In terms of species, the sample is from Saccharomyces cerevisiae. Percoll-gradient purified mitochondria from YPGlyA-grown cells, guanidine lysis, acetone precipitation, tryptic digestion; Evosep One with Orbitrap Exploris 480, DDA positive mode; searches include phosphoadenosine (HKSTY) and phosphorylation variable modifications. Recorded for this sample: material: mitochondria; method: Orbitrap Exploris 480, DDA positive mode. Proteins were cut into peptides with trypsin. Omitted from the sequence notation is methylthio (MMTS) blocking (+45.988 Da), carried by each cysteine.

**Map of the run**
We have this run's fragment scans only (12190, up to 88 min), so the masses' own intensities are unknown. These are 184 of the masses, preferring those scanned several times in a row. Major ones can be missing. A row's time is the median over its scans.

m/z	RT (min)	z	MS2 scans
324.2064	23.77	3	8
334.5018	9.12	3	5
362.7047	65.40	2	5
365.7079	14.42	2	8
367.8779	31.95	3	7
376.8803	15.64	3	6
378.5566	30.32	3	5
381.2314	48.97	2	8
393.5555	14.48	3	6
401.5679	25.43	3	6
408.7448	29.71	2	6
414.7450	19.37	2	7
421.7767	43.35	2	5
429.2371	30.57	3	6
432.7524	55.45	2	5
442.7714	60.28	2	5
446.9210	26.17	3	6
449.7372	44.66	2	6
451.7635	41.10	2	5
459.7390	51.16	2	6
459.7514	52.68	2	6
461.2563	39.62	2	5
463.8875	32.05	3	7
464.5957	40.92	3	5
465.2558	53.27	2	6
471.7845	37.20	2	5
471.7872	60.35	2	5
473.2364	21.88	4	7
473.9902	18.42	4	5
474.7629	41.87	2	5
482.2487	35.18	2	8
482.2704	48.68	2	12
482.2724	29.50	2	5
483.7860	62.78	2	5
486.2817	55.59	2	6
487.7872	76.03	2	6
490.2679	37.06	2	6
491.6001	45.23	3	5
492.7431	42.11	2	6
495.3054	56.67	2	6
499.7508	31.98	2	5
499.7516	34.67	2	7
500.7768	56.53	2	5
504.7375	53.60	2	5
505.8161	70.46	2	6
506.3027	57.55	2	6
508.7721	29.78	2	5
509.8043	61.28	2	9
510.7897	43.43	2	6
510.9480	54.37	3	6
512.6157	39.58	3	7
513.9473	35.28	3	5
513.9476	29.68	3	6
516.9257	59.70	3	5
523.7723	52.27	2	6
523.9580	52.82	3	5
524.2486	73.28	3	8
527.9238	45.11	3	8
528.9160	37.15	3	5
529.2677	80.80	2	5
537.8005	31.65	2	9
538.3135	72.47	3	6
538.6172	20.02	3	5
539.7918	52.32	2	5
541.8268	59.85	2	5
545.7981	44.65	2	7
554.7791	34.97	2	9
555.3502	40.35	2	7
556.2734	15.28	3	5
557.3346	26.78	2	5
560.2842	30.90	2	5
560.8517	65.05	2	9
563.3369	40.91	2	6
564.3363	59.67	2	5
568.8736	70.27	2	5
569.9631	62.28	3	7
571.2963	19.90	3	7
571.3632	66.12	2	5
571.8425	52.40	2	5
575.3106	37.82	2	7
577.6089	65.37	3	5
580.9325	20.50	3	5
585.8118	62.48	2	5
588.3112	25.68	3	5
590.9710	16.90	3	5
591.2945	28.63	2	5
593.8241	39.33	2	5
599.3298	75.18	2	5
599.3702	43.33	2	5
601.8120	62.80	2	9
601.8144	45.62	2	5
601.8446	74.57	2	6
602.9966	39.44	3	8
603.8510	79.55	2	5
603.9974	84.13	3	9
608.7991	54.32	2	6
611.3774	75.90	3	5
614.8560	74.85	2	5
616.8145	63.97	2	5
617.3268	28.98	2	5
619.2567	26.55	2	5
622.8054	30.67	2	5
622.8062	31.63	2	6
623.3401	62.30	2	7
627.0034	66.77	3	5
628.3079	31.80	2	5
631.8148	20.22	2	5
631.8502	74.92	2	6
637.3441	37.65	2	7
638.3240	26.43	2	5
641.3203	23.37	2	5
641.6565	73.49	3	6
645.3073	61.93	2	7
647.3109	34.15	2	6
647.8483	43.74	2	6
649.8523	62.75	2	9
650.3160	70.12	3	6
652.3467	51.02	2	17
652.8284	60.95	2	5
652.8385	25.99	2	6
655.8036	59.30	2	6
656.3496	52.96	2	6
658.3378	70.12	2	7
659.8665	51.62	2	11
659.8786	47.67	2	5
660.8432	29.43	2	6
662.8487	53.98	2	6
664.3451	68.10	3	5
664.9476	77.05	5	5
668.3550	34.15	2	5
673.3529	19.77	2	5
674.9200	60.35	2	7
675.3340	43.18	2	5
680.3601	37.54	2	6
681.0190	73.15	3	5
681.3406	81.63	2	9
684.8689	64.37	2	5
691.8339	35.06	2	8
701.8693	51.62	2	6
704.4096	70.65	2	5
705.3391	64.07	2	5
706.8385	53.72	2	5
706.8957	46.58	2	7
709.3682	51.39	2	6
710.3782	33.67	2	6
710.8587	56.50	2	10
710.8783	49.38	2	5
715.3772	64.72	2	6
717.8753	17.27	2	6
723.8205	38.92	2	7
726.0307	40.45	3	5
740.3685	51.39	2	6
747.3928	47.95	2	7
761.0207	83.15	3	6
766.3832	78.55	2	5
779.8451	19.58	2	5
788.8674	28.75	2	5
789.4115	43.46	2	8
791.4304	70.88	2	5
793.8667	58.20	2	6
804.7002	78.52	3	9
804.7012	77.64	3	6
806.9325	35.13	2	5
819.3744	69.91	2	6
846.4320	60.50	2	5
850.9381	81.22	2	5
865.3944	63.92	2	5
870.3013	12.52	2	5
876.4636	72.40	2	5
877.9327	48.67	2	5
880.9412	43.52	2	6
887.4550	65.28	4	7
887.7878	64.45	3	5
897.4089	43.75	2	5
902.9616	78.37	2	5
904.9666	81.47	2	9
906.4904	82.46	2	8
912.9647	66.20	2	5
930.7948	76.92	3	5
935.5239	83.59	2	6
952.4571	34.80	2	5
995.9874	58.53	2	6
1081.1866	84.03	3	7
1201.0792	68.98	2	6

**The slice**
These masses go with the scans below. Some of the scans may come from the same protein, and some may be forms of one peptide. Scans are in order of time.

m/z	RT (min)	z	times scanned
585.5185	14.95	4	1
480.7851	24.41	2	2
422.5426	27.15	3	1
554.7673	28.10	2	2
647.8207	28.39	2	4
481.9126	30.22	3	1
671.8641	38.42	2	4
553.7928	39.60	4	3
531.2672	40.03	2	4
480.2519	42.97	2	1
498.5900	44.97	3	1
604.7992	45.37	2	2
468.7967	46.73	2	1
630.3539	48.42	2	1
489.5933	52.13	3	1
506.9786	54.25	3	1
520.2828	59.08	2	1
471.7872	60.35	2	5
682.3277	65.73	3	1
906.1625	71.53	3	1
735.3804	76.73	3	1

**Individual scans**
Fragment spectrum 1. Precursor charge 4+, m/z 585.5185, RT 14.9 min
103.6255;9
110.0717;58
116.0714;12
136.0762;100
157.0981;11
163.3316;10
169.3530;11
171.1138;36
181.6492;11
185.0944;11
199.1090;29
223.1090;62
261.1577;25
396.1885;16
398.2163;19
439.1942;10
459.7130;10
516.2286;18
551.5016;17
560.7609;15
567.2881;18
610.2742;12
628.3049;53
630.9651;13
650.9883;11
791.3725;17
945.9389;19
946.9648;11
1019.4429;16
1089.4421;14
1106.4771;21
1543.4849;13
Annotated peaks: y2+ 261.1577; y3+ 398.2163; y5+ 628.3049; y6+ 791.3725; y6++ 396.1885; y9+ 1019.4429; y10+ 1106.4771; y18++ 945.9389; y18+++ 630.9651; b2+ 199.1090; b10-H2O++ 516.2286; a2+ 171.1138; internal PS-CO 157.0981; internal PS 185.0944; immonium H 110.0717; immonium Y 136.0762
First choice: TPSYSTSSHTIASGGNYTEHNK
Chance of being right: 0.90
Protein: Vacuolar zinc transporter COT1 (COT1, P32798)

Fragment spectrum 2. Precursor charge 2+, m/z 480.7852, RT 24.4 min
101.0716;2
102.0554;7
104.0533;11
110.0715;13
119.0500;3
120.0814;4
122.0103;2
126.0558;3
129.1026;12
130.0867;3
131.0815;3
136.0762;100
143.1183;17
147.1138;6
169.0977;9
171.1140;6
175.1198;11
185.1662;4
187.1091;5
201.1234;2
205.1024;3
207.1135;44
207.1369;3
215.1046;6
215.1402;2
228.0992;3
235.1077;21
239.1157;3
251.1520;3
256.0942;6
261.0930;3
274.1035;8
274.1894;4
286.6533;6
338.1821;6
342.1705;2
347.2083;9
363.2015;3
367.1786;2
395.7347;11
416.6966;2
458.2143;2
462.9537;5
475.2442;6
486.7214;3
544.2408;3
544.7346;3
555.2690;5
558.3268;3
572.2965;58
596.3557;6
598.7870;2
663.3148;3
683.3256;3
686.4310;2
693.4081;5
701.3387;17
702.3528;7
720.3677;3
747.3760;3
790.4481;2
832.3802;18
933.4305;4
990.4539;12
Annotated peaks: y1+ 175.1198; y5+ 596.3557; y6+ 693.4081; y6++ 347.2083; y7++ 395.7347; b2+ 171.1140; a2+ 143.1183
First choice: VAPPPLPNR
Chance of being right: 0.90
Protein: Phosphatidate phosphatase APP1 (APP1, P53933)

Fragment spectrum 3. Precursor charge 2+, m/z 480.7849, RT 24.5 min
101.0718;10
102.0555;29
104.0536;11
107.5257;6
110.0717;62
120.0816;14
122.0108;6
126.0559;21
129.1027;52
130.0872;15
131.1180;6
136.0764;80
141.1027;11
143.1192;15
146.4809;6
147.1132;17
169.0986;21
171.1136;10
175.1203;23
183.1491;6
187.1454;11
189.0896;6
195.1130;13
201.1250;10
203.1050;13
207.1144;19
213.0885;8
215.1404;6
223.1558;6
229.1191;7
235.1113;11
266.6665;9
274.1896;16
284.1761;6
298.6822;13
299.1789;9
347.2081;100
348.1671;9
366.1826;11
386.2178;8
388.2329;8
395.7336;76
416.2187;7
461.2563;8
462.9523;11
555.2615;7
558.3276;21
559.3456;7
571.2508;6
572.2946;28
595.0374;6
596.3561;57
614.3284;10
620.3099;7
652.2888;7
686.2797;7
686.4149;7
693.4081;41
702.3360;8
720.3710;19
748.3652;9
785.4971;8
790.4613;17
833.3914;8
The same precursor as scan 2 and at about the same time. Shared peaks include that scan's b2+, y1+, y5+, y6+, y6++ and y7++.
Annotated peaks: y1+ 175.1203; y3+ 386.2178; y5+ 596.3561; y5++ 298.6822; y6+ 693.4081; y6++ 347.2081; y7+ 790.4613; y7++ 395.7336; b2+ 171.1136; a2+ 143.1192
First choice: VAPPPLPNR
Chance of being right: 0.99
Protein: Phosphatidate phosphatase APP1 (APP1, P53933)

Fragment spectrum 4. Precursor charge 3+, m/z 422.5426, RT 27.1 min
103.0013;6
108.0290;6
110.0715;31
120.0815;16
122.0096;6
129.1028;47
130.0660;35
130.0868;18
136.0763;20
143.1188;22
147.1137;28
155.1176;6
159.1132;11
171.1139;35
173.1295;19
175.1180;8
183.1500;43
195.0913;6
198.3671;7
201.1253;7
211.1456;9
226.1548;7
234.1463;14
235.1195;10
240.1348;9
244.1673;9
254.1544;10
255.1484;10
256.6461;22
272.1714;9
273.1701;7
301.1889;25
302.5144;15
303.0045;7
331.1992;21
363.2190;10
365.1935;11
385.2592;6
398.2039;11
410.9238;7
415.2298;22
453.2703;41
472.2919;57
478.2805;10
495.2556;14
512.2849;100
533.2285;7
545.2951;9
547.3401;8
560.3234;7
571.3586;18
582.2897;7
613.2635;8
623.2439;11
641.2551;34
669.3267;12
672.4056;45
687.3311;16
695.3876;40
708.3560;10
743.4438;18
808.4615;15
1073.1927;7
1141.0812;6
Annotated peaks: y1+ 147.1137; y2+ 244.1673; y3+ 301.1889; y4+ 415.2298; y5+ 512.2849; y5++ 256.6461; b2+ 211.1456; b6+ 641.2551; y1-H2O+ 129.1028; y1-NH3+ 130.0868; y2-H2O+ 226.1548; y4-NH3+ 398.2039; y5-NH3+ 495.2556; b6-H2O+ 623.2439; a2+ 183.1500; a6+ 613.2635; immonium H 110.0715
First choice: LPHGSCLPNGPK
Chance of being right: 0.99
Protein: Presequence protease, mitochondrial (CYM1, P32898)

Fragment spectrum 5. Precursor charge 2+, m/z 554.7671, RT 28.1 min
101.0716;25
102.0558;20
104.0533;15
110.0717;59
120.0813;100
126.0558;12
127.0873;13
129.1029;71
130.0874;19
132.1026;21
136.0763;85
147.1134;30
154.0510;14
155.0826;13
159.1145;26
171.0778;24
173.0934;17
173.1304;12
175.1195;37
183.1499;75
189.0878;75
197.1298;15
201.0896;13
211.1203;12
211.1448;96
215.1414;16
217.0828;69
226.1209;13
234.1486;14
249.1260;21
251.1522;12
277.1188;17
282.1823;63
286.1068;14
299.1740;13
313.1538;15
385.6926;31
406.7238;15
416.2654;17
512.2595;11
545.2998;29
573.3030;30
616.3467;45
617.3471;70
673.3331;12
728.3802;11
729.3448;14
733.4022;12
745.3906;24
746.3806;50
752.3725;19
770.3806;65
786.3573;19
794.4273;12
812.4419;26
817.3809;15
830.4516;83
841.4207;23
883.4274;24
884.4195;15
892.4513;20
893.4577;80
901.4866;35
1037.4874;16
Annotated peaks: y1+ 175.1195; y3+ 416.2654; y4+ 545.2998; y5+ 616.3467; y6+ 745.3906; y7+ 892.4513; b2+ 217.0828; a2+ 189.0878; immonium Q 101.0716; immonium E 102.0558; immonium F 120.0813
First choice: SEFEAEIQR
Chance of being right: 0.99
Protein: Endoplasmic reticulum mannosyl-oligosaccharide 1,2-alpha-mannosidase (MNS1, P32906)

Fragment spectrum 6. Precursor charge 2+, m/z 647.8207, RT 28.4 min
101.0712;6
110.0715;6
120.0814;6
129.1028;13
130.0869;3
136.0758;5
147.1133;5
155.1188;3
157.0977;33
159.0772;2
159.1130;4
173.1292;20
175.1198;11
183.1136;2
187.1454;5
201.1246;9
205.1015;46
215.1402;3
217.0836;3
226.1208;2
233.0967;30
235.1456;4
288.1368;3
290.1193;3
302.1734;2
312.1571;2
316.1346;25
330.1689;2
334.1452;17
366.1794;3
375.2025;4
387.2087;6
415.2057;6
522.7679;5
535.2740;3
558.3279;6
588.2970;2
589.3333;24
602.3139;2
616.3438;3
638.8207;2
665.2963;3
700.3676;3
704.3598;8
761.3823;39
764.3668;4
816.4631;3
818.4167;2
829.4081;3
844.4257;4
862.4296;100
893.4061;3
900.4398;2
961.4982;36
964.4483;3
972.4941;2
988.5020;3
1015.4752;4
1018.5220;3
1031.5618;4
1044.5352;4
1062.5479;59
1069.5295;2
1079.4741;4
Annotated peaks: y1+ 147.1133; y10+ 1062.5479; b2+ 233.0967; b3+ 290.1193; b8+ 761.3823; y1-H2O+ 129.1028; y1-NH3+ 130.0869; y9-NH3+ 988.5020; y10-H2O+ 1044.5352; y10-H2O++ 522.7679; y11-H2O++ 588.2970; a2+ 205.1015; parent-H2O++ 638.8207
First choice: TMGALSVTWNSK
Chance of being right: 0.35
Protein: Acetylornithine aminotransferase, mitochondrial (ARG8, P18544), if the peptide is right

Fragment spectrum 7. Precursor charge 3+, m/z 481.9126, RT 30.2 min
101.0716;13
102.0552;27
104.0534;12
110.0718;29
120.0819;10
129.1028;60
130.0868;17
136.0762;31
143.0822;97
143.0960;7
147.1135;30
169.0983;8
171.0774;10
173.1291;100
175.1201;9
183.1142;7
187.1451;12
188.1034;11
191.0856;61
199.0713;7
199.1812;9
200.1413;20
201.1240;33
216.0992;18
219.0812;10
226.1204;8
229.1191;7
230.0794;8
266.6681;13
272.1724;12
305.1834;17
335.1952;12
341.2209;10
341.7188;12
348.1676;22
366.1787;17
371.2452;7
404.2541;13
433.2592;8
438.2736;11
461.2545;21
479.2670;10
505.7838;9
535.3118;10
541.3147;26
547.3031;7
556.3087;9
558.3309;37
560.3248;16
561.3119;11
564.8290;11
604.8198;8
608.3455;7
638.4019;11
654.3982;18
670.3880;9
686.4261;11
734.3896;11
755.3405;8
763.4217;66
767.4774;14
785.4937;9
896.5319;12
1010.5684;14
Annotated peaks: y1+ 147.1135; y3+ 305.1834; y4+ 404.2541; y5+ 541.3147; y6+ 654.3982; y7+ 767.4774; y8+ 896.5319; y9+ 1010.5684; y9++ 505.7838; y10++ 556.3087; b2+ 219.0812; y1-H2O+ 129.1028; y1-NH3+ 130.0868; y2-H2O+ 200.1413; y2-NH3+ 201.1240; y10-H2O++ 547.3031; y11-NH3++ 604.8198; a2+ 191.0856; immonium E 102.0552; immonium M 104.0534; immonium H 110.0718
First choice: SMNTNELIHVSAK
Chance of being right: 0.99
Protein: Protein PET20, mitochondrial (PET20, Q99373)

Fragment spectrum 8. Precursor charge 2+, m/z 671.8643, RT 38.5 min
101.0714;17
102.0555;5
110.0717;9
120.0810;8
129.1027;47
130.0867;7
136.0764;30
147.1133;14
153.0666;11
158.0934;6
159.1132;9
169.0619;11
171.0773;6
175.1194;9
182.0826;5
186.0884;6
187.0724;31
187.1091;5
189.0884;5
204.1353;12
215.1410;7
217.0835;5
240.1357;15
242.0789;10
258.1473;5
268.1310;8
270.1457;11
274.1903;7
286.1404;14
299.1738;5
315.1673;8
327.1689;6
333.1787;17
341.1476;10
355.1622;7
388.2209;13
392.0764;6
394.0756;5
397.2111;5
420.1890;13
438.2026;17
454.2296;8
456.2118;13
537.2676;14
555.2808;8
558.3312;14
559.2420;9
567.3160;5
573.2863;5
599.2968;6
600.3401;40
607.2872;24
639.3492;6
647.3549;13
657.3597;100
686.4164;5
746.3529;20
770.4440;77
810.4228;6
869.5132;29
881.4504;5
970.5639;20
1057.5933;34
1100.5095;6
Annotated peaks: y1+ 147.1133; y2+ 204.1353; y3+ 333.1787; y6+ 600.3401; y7+ 657.3597; y8+ 770.4440; y9+ 869.5132; y10+ 970.5639; y11+ 1057.5933; b2+ 187.0724; b3+ 286.1404; b6+ 573.2863; y1-H2O+ 129.1027; y1-NH3+ 130.0867; y2-NH3+ 187.1091; y3-H2O+ 315.1673; y7-H2O+ 639.3492; b2-H2O+ 169.0619; b3-H2O+ 268.1310; b4-H2O+ 355.1622; b5-H2O+ 456.2118; b6-H2O+ 555.2808; a1+ 102.0555; a3+ 258.1473; internal ST-H2O 171.0773; internal ST 189.0884; internal PGIE 397.2111; internal PGIEG 454.2296
First choice: EGVSTVIGPGIEGK
Chance of being right: 0.99
Protein: Presequence protease, mitochondrial (CYM1, P32898)

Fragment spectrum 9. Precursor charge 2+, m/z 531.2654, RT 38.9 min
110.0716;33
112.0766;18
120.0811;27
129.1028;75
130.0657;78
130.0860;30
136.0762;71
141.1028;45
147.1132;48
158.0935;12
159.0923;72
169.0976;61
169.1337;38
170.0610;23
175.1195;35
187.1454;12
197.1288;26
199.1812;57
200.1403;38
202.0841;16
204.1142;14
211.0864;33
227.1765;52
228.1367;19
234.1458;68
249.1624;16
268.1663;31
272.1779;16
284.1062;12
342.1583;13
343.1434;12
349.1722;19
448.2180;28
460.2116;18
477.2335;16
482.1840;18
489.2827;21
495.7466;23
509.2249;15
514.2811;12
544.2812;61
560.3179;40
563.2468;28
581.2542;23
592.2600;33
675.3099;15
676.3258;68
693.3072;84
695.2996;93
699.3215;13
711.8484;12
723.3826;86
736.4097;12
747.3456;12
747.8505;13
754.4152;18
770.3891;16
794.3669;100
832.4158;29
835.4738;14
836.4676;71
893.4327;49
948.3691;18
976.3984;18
Annotated peaks: y1+ 175.1195; y4+ 482.1840; y5+ 581.2542; y6+ 695.2996; y7+ 794.3669; y8+ 893.4327; y9++ 495.7466; b2+ 169.0976; b3+ 268.1663; y1-NH3+ 158.0935; y5-H2O+ 563.2468; a2+ 141.1028
First choice: APVVNVCTGR
Chance of being right: 0.99
Protein: Alpha-1,2-mannosyltransferase ALG9 (ALG9, P53868)

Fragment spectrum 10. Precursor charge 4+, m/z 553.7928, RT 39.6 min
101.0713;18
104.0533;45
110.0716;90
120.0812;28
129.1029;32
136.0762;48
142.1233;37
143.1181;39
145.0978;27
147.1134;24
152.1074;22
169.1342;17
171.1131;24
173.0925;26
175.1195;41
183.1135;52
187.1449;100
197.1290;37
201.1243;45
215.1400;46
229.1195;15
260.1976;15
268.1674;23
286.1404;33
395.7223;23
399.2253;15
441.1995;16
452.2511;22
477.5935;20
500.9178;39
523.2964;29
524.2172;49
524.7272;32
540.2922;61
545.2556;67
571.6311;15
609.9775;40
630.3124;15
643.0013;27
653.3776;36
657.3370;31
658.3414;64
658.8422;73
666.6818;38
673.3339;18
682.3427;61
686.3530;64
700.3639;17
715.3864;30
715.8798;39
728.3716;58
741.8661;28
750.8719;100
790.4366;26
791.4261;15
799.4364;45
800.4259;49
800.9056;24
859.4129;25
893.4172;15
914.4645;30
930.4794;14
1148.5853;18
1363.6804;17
Annotated peaks: y1+ 175.1195; y4+ 540.2922; y5+ 653.3776; y6+ 790.4366; y6++ 395.7223; y10+ 1148.5853; y12+ 1363.6804; y12++ 682.3427; y13++ 750.8719; y13+++ 500.9178; y15+++ 571.6311; y16++ 914.4645; y16+++ 609.9775; y17+++ 643.0013; y18+++ 666.6818; y19+++ 700.3639; b2+ 215.1400; y11-NH3++ 630.3124; y12-H2O++ 673.3339; y13-H2O++ 741.8661; b2-H2O+ 197.1290; b3-H2O+ 268.1674; a2+ 187.1449; internal AV-CO 143.1181; internal TA-CO 145.0978; internal AV 171.1131; internal TA 173.0925; internal DL-CO 201.1243; internal DL 229.1195; internal AVD 286.1404; internal AVDL 399.2253; immonium Q 101.0713; immonium H 110.0716
First choice: LTAVDLVHSQTGAEHLHIDR
Chance of being right: 0.99
Protein: Presequence protease, mitochondrial (CYM1, P32898)

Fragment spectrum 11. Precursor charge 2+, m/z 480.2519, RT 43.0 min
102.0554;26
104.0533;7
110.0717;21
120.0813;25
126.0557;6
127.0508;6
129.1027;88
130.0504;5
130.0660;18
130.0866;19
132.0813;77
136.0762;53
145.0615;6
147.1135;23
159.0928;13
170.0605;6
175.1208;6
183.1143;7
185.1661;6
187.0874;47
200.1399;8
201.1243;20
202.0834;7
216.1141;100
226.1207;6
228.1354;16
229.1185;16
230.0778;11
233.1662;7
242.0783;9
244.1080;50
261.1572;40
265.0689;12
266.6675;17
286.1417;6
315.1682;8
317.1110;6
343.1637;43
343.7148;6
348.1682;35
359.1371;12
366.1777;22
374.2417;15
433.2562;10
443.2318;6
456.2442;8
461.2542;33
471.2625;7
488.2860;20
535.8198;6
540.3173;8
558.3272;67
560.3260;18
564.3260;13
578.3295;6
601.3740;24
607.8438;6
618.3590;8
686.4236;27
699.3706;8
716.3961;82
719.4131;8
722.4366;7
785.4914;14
Annotated peaks: y1+ 147.1135; y2+ 261.1572; y3+ 374.2417; y4+ 488.2860; y5+ 601.3740; y6+ 716.3961; b2+ 244.1080; b3+ 359.1371; y1-H2O+ 129.1027; y1-NH3+ 130.0866; y4-NH3+ 471.2625; y6-NH3+ 699.3706; y7-NH3++ 443.2318; a2+ 216.1141; internal DLN 343.1637; internal DLNI 456.2442; immonium W 159.0928
First choice: GWDLNINK
Chance of being right: 0.99
Protein: Casein kinase I homolog 1 (YCK1, P23291)

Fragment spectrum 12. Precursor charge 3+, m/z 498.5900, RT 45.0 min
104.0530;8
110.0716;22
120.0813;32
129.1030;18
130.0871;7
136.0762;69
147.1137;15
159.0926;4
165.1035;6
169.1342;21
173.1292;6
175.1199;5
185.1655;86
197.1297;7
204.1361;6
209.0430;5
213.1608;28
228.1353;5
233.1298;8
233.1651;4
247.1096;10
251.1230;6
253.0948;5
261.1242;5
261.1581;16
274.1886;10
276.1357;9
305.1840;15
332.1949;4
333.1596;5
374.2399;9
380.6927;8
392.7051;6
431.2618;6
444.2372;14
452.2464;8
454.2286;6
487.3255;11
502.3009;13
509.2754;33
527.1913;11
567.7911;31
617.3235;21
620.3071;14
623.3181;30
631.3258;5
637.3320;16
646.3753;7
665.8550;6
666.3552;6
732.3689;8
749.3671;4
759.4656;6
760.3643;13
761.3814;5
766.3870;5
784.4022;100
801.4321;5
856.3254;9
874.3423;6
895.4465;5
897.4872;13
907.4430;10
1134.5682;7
Annotated peaks: y1+ 175.1199; y2+ 274.1886; y5+ 623.3181; y6++ 380.6927; y7+ 907.4430; y7++ 454.2286; y10+ 1134.5682; y10++ 567.7911; y11++ 617.3235; y12++ 665.8550; y12+++ 444.2372; b2+ 261.1242; a2+ 233.1298; a3+ 332.1949; internal GGI 228.1353; immonium H 110.0716; immonium F 120.0813; immonium Y 136.0762; y12++ M+1 666.3552
First choice: YPVGGIFHGYEVR
Chance of being right: 0.99
Protein: Presequence protease, mitochondrial (CYM1, P32898)

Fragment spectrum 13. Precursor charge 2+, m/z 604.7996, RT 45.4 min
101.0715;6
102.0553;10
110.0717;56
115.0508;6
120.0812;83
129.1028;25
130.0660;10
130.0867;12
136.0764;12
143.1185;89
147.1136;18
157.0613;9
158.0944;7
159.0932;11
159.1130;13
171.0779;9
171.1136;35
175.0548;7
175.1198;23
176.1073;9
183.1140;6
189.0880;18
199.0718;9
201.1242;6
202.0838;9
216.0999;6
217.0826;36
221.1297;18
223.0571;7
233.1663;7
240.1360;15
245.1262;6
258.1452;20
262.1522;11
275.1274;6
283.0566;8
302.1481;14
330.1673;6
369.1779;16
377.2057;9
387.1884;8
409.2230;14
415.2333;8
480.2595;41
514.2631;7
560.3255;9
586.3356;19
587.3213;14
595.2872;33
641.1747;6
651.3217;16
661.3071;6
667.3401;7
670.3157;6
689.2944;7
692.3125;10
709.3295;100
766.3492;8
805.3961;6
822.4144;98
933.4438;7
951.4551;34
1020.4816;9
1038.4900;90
Annotated peaks: y1+ 175.1198; y2+ 262.1522; y3+ 409.2230; y4+ 480.2595; y5+ 595.2872; y6+ 709.3295; y7+ 822.4144; y8+ 951.4551; y9+ 1038.4900; b2+ 171.1136; b3+ 258.1452; b4+ 387.1884; y1-NH3+ 158.0944; y2-NH3+ 245.1262; y8-H2O+ 933.4438; y9-H2O+ 1020.4816; b3-H2O+ 240.1360; b4-H2O+ 369.1779; a2+ 143.1185; internal LS-H2O 183.1140; internal SE-CO 189.0880; internal SE-H2O 199.0718; internal LS 201.1242; internal SE 217.0826; internal LSE 330.1673; immonium E 102.0553; immonium F 120.0812
First choice: GLSELNDAFSR
Chance of being right: 0.99
Protein: Altered inheritance of mitochondria protein 18, mitochondrial (AIM18, P38884)

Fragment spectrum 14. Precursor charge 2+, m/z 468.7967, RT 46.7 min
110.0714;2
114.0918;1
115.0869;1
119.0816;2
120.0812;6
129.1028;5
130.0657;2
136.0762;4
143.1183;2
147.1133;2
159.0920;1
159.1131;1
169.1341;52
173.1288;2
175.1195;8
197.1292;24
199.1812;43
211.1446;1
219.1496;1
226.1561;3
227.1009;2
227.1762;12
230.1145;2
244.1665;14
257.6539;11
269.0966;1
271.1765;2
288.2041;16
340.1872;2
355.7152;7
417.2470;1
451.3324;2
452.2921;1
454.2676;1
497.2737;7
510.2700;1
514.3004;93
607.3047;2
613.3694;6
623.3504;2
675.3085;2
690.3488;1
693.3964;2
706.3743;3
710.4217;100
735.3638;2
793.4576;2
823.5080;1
Annotated peaks: y1+ 175.1195; y2+ 288.2041; y3+ 417.2470; y4+ 514.3004; y4++ 257.6539; y5+ 613.3694; y6+ 710.4217; y6++ 355.7152; y7+ 823.5080; b2+ 227.1762; y2-NH3+ 271.1765; y4-NH3+ 497.2737; y6-NH3+ 693.3964; a2+ 199.1812; internal PV-CO 169.1341; internal PV 197.1292; internal LP 211.1446; internal PEL 340.1872
First choice: ILPVPELR
Chance of being right: 0.99
Protein: Presequence protease, mitochondrial (CYM1, P32898)

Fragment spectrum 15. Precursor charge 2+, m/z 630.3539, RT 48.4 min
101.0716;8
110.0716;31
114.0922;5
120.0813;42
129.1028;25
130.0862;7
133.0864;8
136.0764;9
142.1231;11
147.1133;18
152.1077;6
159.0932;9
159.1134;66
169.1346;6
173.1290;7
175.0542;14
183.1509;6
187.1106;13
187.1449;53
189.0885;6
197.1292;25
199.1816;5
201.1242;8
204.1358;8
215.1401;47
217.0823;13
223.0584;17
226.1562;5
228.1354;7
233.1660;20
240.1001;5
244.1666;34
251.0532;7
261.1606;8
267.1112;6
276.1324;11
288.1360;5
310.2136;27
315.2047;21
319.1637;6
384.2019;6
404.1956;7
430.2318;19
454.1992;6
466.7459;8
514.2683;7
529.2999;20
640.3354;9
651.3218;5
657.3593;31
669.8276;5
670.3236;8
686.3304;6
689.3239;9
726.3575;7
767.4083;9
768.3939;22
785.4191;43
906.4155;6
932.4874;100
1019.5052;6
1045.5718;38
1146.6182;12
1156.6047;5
Annotated peaks: y1+ 147.1133; y2+ 244.1666; y3+ 315.2047; y4+ 430.2318; y5+ 529.2999; y6+ 657.3593; y7+ 785.4191; y8+ 932.4874; y8++ 466.7459; y9+ 1045.5718; y10+ 1146.6182; b2+ 215.1401; y1-H2O+ 129.1028; y1-NH3+ 130.0862; y2-H2O+ 226.1562; y6-NH3+ 640.3354; y7-H2O+ 767.4083; y7-NH3+ 768.3939; b2-H2O+ 197.1292; b3-H2O+ 310.2136; a2+ 187.1449; internal QV 228.1354; internal IF-CO 233.1660; internal IF 261.1606; internal FQQ 404.1956; immonium Q 101.0716; immonium F 120.0813
First choice: LTIFQQVDAPK
Chance of being right: 0.99
Protein: Presequence protease, mitochondrial (CYM1, P32898)

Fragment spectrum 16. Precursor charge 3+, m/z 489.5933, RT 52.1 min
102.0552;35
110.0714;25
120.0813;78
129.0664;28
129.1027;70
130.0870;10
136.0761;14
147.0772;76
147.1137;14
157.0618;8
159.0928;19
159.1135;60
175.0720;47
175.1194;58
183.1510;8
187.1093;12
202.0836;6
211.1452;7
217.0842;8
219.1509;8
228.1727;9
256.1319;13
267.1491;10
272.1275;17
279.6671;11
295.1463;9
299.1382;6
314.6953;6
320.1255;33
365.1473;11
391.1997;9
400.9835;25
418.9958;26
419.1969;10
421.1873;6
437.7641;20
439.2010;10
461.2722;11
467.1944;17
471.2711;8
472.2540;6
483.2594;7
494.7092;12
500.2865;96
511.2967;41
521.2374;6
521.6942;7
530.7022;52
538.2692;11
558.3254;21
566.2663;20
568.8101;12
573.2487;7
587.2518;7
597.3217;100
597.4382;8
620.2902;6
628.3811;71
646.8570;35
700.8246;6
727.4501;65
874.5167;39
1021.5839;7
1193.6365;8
Annotated peaks: y1+ 175.1194; y4+ 500.2865; y5+ 628.3811; y5++ 314.6953; y6+ 727.4501; y7+ 874.5167; y7++ 437.7641; y8+ 1021.5839; y8++ 511.2967; y9++ 568.8101; y10+ 1193.6365; y10++ 597.3217; y11++ 646.8570; b2+ 175.0720; y4-NH3+ 483.2594; b2-H2O+ 157.0618; b3-H2O+ 256.1319; a2+ 147.0772; internal SV-CO 159.1135; internal PL-CO 183.1510; internal SV 187.1093; internal PL 211.1452; internal VK 228.1727; internal FF-CO 267.1491; internal VGD 272.1275; internal FF 295.1463; internal GDF 320.1255; internal VGDF 419.1969; internal GDFF 467.1944; immonium F 120.0813
First choice: SSVGDFFVKPLDR
Chance of being right: 0.99
Protein: Endoplasmic reticulum mannosyl-oligosaccharide 1,2-alpha-mannosidase (MNS1, P32906)

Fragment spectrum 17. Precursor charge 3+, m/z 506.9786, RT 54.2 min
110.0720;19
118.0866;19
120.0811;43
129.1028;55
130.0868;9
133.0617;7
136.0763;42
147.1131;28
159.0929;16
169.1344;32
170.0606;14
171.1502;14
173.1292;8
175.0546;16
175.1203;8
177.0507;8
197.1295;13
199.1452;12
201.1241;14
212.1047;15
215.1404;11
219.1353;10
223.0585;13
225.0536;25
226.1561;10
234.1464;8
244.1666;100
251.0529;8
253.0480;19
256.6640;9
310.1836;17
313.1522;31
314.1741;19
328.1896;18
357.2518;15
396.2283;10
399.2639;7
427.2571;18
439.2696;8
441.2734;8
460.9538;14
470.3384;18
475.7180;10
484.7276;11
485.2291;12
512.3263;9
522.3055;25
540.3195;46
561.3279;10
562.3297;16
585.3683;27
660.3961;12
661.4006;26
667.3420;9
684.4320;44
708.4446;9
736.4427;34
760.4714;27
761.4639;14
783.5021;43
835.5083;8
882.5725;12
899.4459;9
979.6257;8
Annotated peaks: y1+ 147.1131; y2+ 244.1666; y3+ 357.2518; y4+ 470.3384; y5+ 585.3683; y6+ 684.4320; y7+ 783.5021; y8+ 882.5725; y9+ 979.6257; b4+ 439.2696; b5+ 540.3195; b7+ 736.4427; b8+ 835.5083; y1-H2O+ 129.1028; y1-NH3+ 130.0868; y2-H2O+ 226.1561; b5-H2O+ 522.3055; b6-H2O++ 310.1836; a5+ 512.3263; a7+ 708.4446; internal PNT 313.1522; internal VVD 314.1741; internal VDL 328.1896; internal VVDL 427.2571; internal VDLL 441.2734
First choice: KVPNTPVVVDLLPK
Chance of being right: 0.99
Protein: Phosphatidate phosphatase APP1 (APP1, P53933)

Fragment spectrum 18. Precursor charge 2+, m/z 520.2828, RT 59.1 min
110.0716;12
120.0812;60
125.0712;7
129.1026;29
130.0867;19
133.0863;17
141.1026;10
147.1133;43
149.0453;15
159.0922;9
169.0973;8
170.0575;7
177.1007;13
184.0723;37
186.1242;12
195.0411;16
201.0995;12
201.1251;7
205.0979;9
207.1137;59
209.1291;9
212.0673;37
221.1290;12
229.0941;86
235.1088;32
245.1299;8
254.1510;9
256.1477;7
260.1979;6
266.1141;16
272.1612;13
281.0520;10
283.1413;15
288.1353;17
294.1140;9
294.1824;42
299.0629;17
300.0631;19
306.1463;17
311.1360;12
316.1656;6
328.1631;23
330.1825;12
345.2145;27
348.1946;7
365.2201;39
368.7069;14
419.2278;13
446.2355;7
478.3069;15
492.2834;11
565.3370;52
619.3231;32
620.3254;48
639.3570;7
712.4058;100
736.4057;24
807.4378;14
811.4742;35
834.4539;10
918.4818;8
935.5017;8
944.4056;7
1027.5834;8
Annotated peaks: y1+ 147.1133; y2+ 294.1824; y3+ 365.2201; y4+ 478.3069; y5+ 565.3370; y6+ 712.4058; y7+ 811.4742; b2+ 229.0941; b3+ 328.1631; y1-H2O+ 129.1026; y1-NH3+ 130.0867; y3-NH3+ 348.1946; b2-NH3+ 212.0673; b3-NH3+ 311.1360; a2+ 201.0995; internal SI 201.1251; internal FS-CO 207.1137; internal FS 235.1088; internal SIA-H2O 254.1510; internal SIA 272.1612; internal FSIA 419.2278; immonium F 120.0812
First choice: NNVFSIAFK
Chance of being right: 0.99
Protein: Presequence protease, mitochondrial (CYM1, P32898)

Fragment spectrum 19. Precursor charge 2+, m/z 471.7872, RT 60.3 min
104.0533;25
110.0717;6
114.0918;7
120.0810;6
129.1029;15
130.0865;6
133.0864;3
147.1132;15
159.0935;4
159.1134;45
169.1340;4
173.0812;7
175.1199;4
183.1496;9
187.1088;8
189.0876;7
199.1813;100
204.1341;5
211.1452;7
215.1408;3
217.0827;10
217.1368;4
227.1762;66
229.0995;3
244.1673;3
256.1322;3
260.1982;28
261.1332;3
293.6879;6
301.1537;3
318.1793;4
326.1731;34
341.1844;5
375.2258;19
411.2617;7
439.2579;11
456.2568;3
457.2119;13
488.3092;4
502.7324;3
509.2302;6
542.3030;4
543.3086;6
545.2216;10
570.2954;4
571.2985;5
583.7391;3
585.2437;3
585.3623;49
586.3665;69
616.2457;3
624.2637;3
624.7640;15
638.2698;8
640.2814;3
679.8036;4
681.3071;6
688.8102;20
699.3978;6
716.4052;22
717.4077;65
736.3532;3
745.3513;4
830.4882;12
Annotated peaks: y1+ 147.1132; y2+ 260.1982; y3+ 375.2258; y4+ 488.3092; y5+ 585.3623; y6+ 716.4052; b2+ 227.1762; y1-H2O+ 129.1029; y1-NH3+ 130.0865; a2+ 199.1813; internal PID 326.1731; internal PIDL 439.2579; internal MPID 457.2119; immonium M 104.0533
First choice: LLMPIDLK
Chance of being right: 0.99
Protein: Presequence protease, mitochondrial (CYM1, P32898)

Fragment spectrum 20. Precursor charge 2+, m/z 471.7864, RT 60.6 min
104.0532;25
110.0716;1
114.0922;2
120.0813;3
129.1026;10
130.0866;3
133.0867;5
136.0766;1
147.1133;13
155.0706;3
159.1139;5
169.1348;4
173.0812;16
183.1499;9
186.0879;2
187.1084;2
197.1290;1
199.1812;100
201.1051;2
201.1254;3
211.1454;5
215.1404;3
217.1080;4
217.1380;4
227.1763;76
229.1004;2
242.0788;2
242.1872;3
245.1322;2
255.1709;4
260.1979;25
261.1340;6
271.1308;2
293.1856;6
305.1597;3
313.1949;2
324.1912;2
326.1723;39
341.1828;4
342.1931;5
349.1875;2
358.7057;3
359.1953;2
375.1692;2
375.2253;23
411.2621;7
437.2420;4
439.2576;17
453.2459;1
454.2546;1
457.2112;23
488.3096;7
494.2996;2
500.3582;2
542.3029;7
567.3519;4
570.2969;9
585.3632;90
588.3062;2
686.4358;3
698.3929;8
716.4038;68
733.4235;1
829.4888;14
The same precursor as scan 19 and at about the same time. Shared peaks include that scan's b2+, y1+, y2+, y3+, y4+, y5+ and y6+.
Annotated peaks: y1+ 147.1133; y2+ 260.1979; y3+ 375.2253; y4+ 488.3096; y5+ 585.3632; y5++ 293.1856; y6+ 716.4038; y6++ 358.7057; y7+ 829.4888; b2+ 227.1763; y1-H2O+ 129.1026; y1-NH3+ 130.0866; y2-H2O+ 242.1872; y5-H2O+ 567.3519; y6-H2O+ 698.3929; a2+ 199.1812; internal PI-CO 183.1499; internal MP-CO 201.1051; internal PI 211.1454; internal LM-CO 217.1380; internal MP 229.1004; internal LM 245.1322; internal PID 326.1723; internal PIDL 439.2576; internal MPID 457.2112; immonium M 104.0532
First choice: LLMPIDLK
Chance of being right: 0.99
Protein: Presequence protease, mitochondrial (CYM1, P32898)

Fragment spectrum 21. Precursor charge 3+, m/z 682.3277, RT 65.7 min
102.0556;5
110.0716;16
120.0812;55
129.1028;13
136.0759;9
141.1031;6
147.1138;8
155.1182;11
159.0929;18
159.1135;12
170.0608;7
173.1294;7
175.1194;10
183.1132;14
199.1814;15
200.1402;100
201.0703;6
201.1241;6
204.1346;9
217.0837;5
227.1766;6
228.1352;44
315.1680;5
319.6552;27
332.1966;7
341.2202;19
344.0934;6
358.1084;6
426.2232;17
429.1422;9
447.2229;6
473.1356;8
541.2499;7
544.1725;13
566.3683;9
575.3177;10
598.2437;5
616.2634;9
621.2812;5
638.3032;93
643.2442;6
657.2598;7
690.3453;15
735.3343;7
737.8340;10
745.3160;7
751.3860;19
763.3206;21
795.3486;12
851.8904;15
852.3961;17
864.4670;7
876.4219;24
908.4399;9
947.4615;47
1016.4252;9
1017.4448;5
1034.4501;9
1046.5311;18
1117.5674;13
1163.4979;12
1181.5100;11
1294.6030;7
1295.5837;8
Annotated peaks: y1+ 175.1194; y3+ 426.2232; y4+ 541.2499; y5+ 638.3032; y5++ 319.6552; y6+ 751.3860; y7+ 864.4670; b5+ 763.3206; b8+ 1034.4501; b9+ 1181.5100; b10+ 1294.6030; y5-NH3+ 621.2812; b4-H2O+ 598.2437; b5-H2O+ 745.3160; b8-H2O+ 1016.4252; b9-H2O+ 1163.4979; a1+ 102.0556; immonium H 110.0716; immonium F 120.0812; immonium Y 136.0759; immonium W 159.0929
First choice: EWYHFPSSFLLPDNHR
Chance of being right: 0.99
Protein: Alpha-1,2-mannosyltransferase ALG9 (ALG9, P53868)

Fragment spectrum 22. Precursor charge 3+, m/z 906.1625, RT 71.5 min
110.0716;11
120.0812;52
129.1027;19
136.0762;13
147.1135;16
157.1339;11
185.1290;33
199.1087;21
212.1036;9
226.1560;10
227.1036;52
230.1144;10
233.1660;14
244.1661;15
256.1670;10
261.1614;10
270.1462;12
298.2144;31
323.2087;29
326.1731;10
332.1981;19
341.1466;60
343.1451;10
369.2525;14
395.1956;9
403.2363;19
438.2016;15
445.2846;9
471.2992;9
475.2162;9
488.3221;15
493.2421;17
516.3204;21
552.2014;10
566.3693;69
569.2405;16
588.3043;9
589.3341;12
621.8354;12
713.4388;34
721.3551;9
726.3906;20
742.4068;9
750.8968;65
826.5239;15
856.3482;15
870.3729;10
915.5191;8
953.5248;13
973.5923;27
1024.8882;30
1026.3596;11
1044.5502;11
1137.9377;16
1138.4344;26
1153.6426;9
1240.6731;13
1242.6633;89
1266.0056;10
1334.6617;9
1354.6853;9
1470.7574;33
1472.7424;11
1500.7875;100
Annotated peaks: y1+ 147.1135; y4+ 445.2846; y6+ 589.3341; y7+ 726.3906; y9+ 953.5248; y11+ 1153.6426; y12+ 1240.6731; y14+ 1500.7875; y14++ 750.8968; y20++ 1044.5502; b2+ 185.1290; b3+ 298.2144; b4+ 369.2525; b5+ 516.3204; y1-H2O+ 129.1027; a2+ 157.1339; internal ALA 256.1670; internal LAF 332.1981; internal ALAF 403.2363; immonium H 110.0716; immonium F 120.0812; immonium Y 136.0762
First choice: LALAFLSTQTGIPYSSINLHSGQAVK
Chance of being right: 0.99
Protein: Endoplasmic reticulum mannosyl-oligosaccharide 1,2-alpha-mannosidase (MNS1, P32906)

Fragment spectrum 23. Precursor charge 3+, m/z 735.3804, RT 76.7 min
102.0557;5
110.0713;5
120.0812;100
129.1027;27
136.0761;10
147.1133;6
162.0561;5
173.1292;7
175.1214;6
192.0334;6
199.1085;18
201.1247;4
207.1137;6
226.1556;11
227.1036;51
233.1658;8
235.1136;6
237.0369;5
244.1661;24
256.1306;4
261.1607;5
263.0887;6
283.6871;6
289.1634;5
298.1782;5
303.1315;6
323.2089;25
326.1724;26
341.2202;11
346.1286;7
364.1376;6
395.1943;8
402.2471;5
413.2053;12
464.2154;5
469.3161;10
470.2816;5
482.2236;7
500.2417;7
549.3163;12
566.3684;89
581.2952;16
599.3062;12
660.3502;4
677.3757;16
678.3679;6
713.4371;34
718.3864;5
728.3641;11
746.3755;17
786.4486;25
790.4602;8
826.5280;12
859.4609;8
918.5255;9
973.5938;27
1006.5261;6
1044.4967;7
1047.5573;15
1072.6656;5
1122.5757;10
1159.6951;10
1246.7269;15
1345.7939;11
Annotated peaks: y1+ 175.1214; y2+ 289.1634; y3+ 402.2471; y4+ 549.3163; y5+ 677.3757; y6+ 790.4602; y7+ 918.5255; y8+ 1047.5573; b4+ 303.1315; b11+ 1044.4967; y5-NH3+ 660.3502; immonium E 102.0557; immonium F 120.0812
First choice: SSGAINETLNGIEQLQFINR
Chance of being right: 0.99
Protein: Presequence protease, mitochondrial (CYM1, P32898)

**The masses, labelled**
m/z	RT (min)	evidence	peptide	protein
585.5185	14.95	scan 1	TPSYSTSSHTIASGGNYTEHNK	COT1
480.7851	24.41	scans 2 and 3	VAPPPLPNR	APP1
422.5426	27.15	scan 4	LPHGSCLPNGPK	CYM1
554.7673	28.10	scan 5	SEFEAEIQR	MNS1
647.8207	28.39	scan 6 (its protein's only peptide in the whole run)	TMGALSVTWNSK (only a guess)	ARG8, if the peptide is right (rests on one peptide)
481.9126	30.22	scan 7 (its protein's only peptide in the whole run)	SMNTNELIHVSAK	PET20 (rests on one peptide)
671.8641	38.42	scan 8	EGVSTVIGPGIEGK	CYM1
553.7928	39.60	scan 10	LTAVDLVHSQTGAEHLHIDR	CYM1
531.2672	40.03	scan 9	APVVNVCTGR	ALG9
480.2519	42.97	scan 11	GWDLNINK	YCK1
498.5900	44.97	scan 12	YPVGGIFHGYEVR	CYM1
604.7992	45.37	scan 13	GLSELNDAFSR	AIM18
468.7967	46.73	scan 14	ILPVPELR	CYM1
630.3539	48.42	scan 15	LTIFQQVDAPK	CYM1
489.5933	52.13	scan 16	SSVGDFFVKPLDR	MNS1
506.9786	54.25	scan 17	KVPNTPVVVDLLPK	APP1
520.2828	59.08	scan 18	NNVFSIAFK	CYM1
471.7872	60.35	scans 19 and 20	LLMPIDLK	CYM1
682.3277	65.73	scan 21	EWYHFPSSFLLPDNHR	ALG9
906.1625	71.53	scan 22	LALAFLSTQTGIPYSSINLHSGQAVK	MNS1
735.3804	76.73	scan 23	SSGAINETLNGIEQLQFINR	CYM1

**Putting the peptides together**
- Scans 2, 3 and 17: 2 peptides of Phosphatidate phosphatase APP1 (APP1, P53933). These scans cover residues 201-214 and 505-513 of its 587 residues.
- Scans 4, 8, 10, 12, 14, 15, 18, 19, 20 and 23: 9 peptides of Presequence protease, mitochondrial (CYM1, P32898). These scans cover residues 20-32, 34-61, 65-73, 273-280, 703-722, 780-791, 909-919 and 965-978 of its 989 residues.
- Scans 5, 16 and 22: 3 peptides of Endoplasmic reticulum mannosyl-oligosaccharide 1,2-alpha-mannosidase (MNS1, P32906). These scans cover residues 103-111, 170-195 and 416-428 of its 549 residues.
- Scans 9 and 21: 2 peptides of Alpha-1,2-mannosyltransferase ALG9 (ALG9, P53868). These scans cover residues 393-418 of its 555 residues.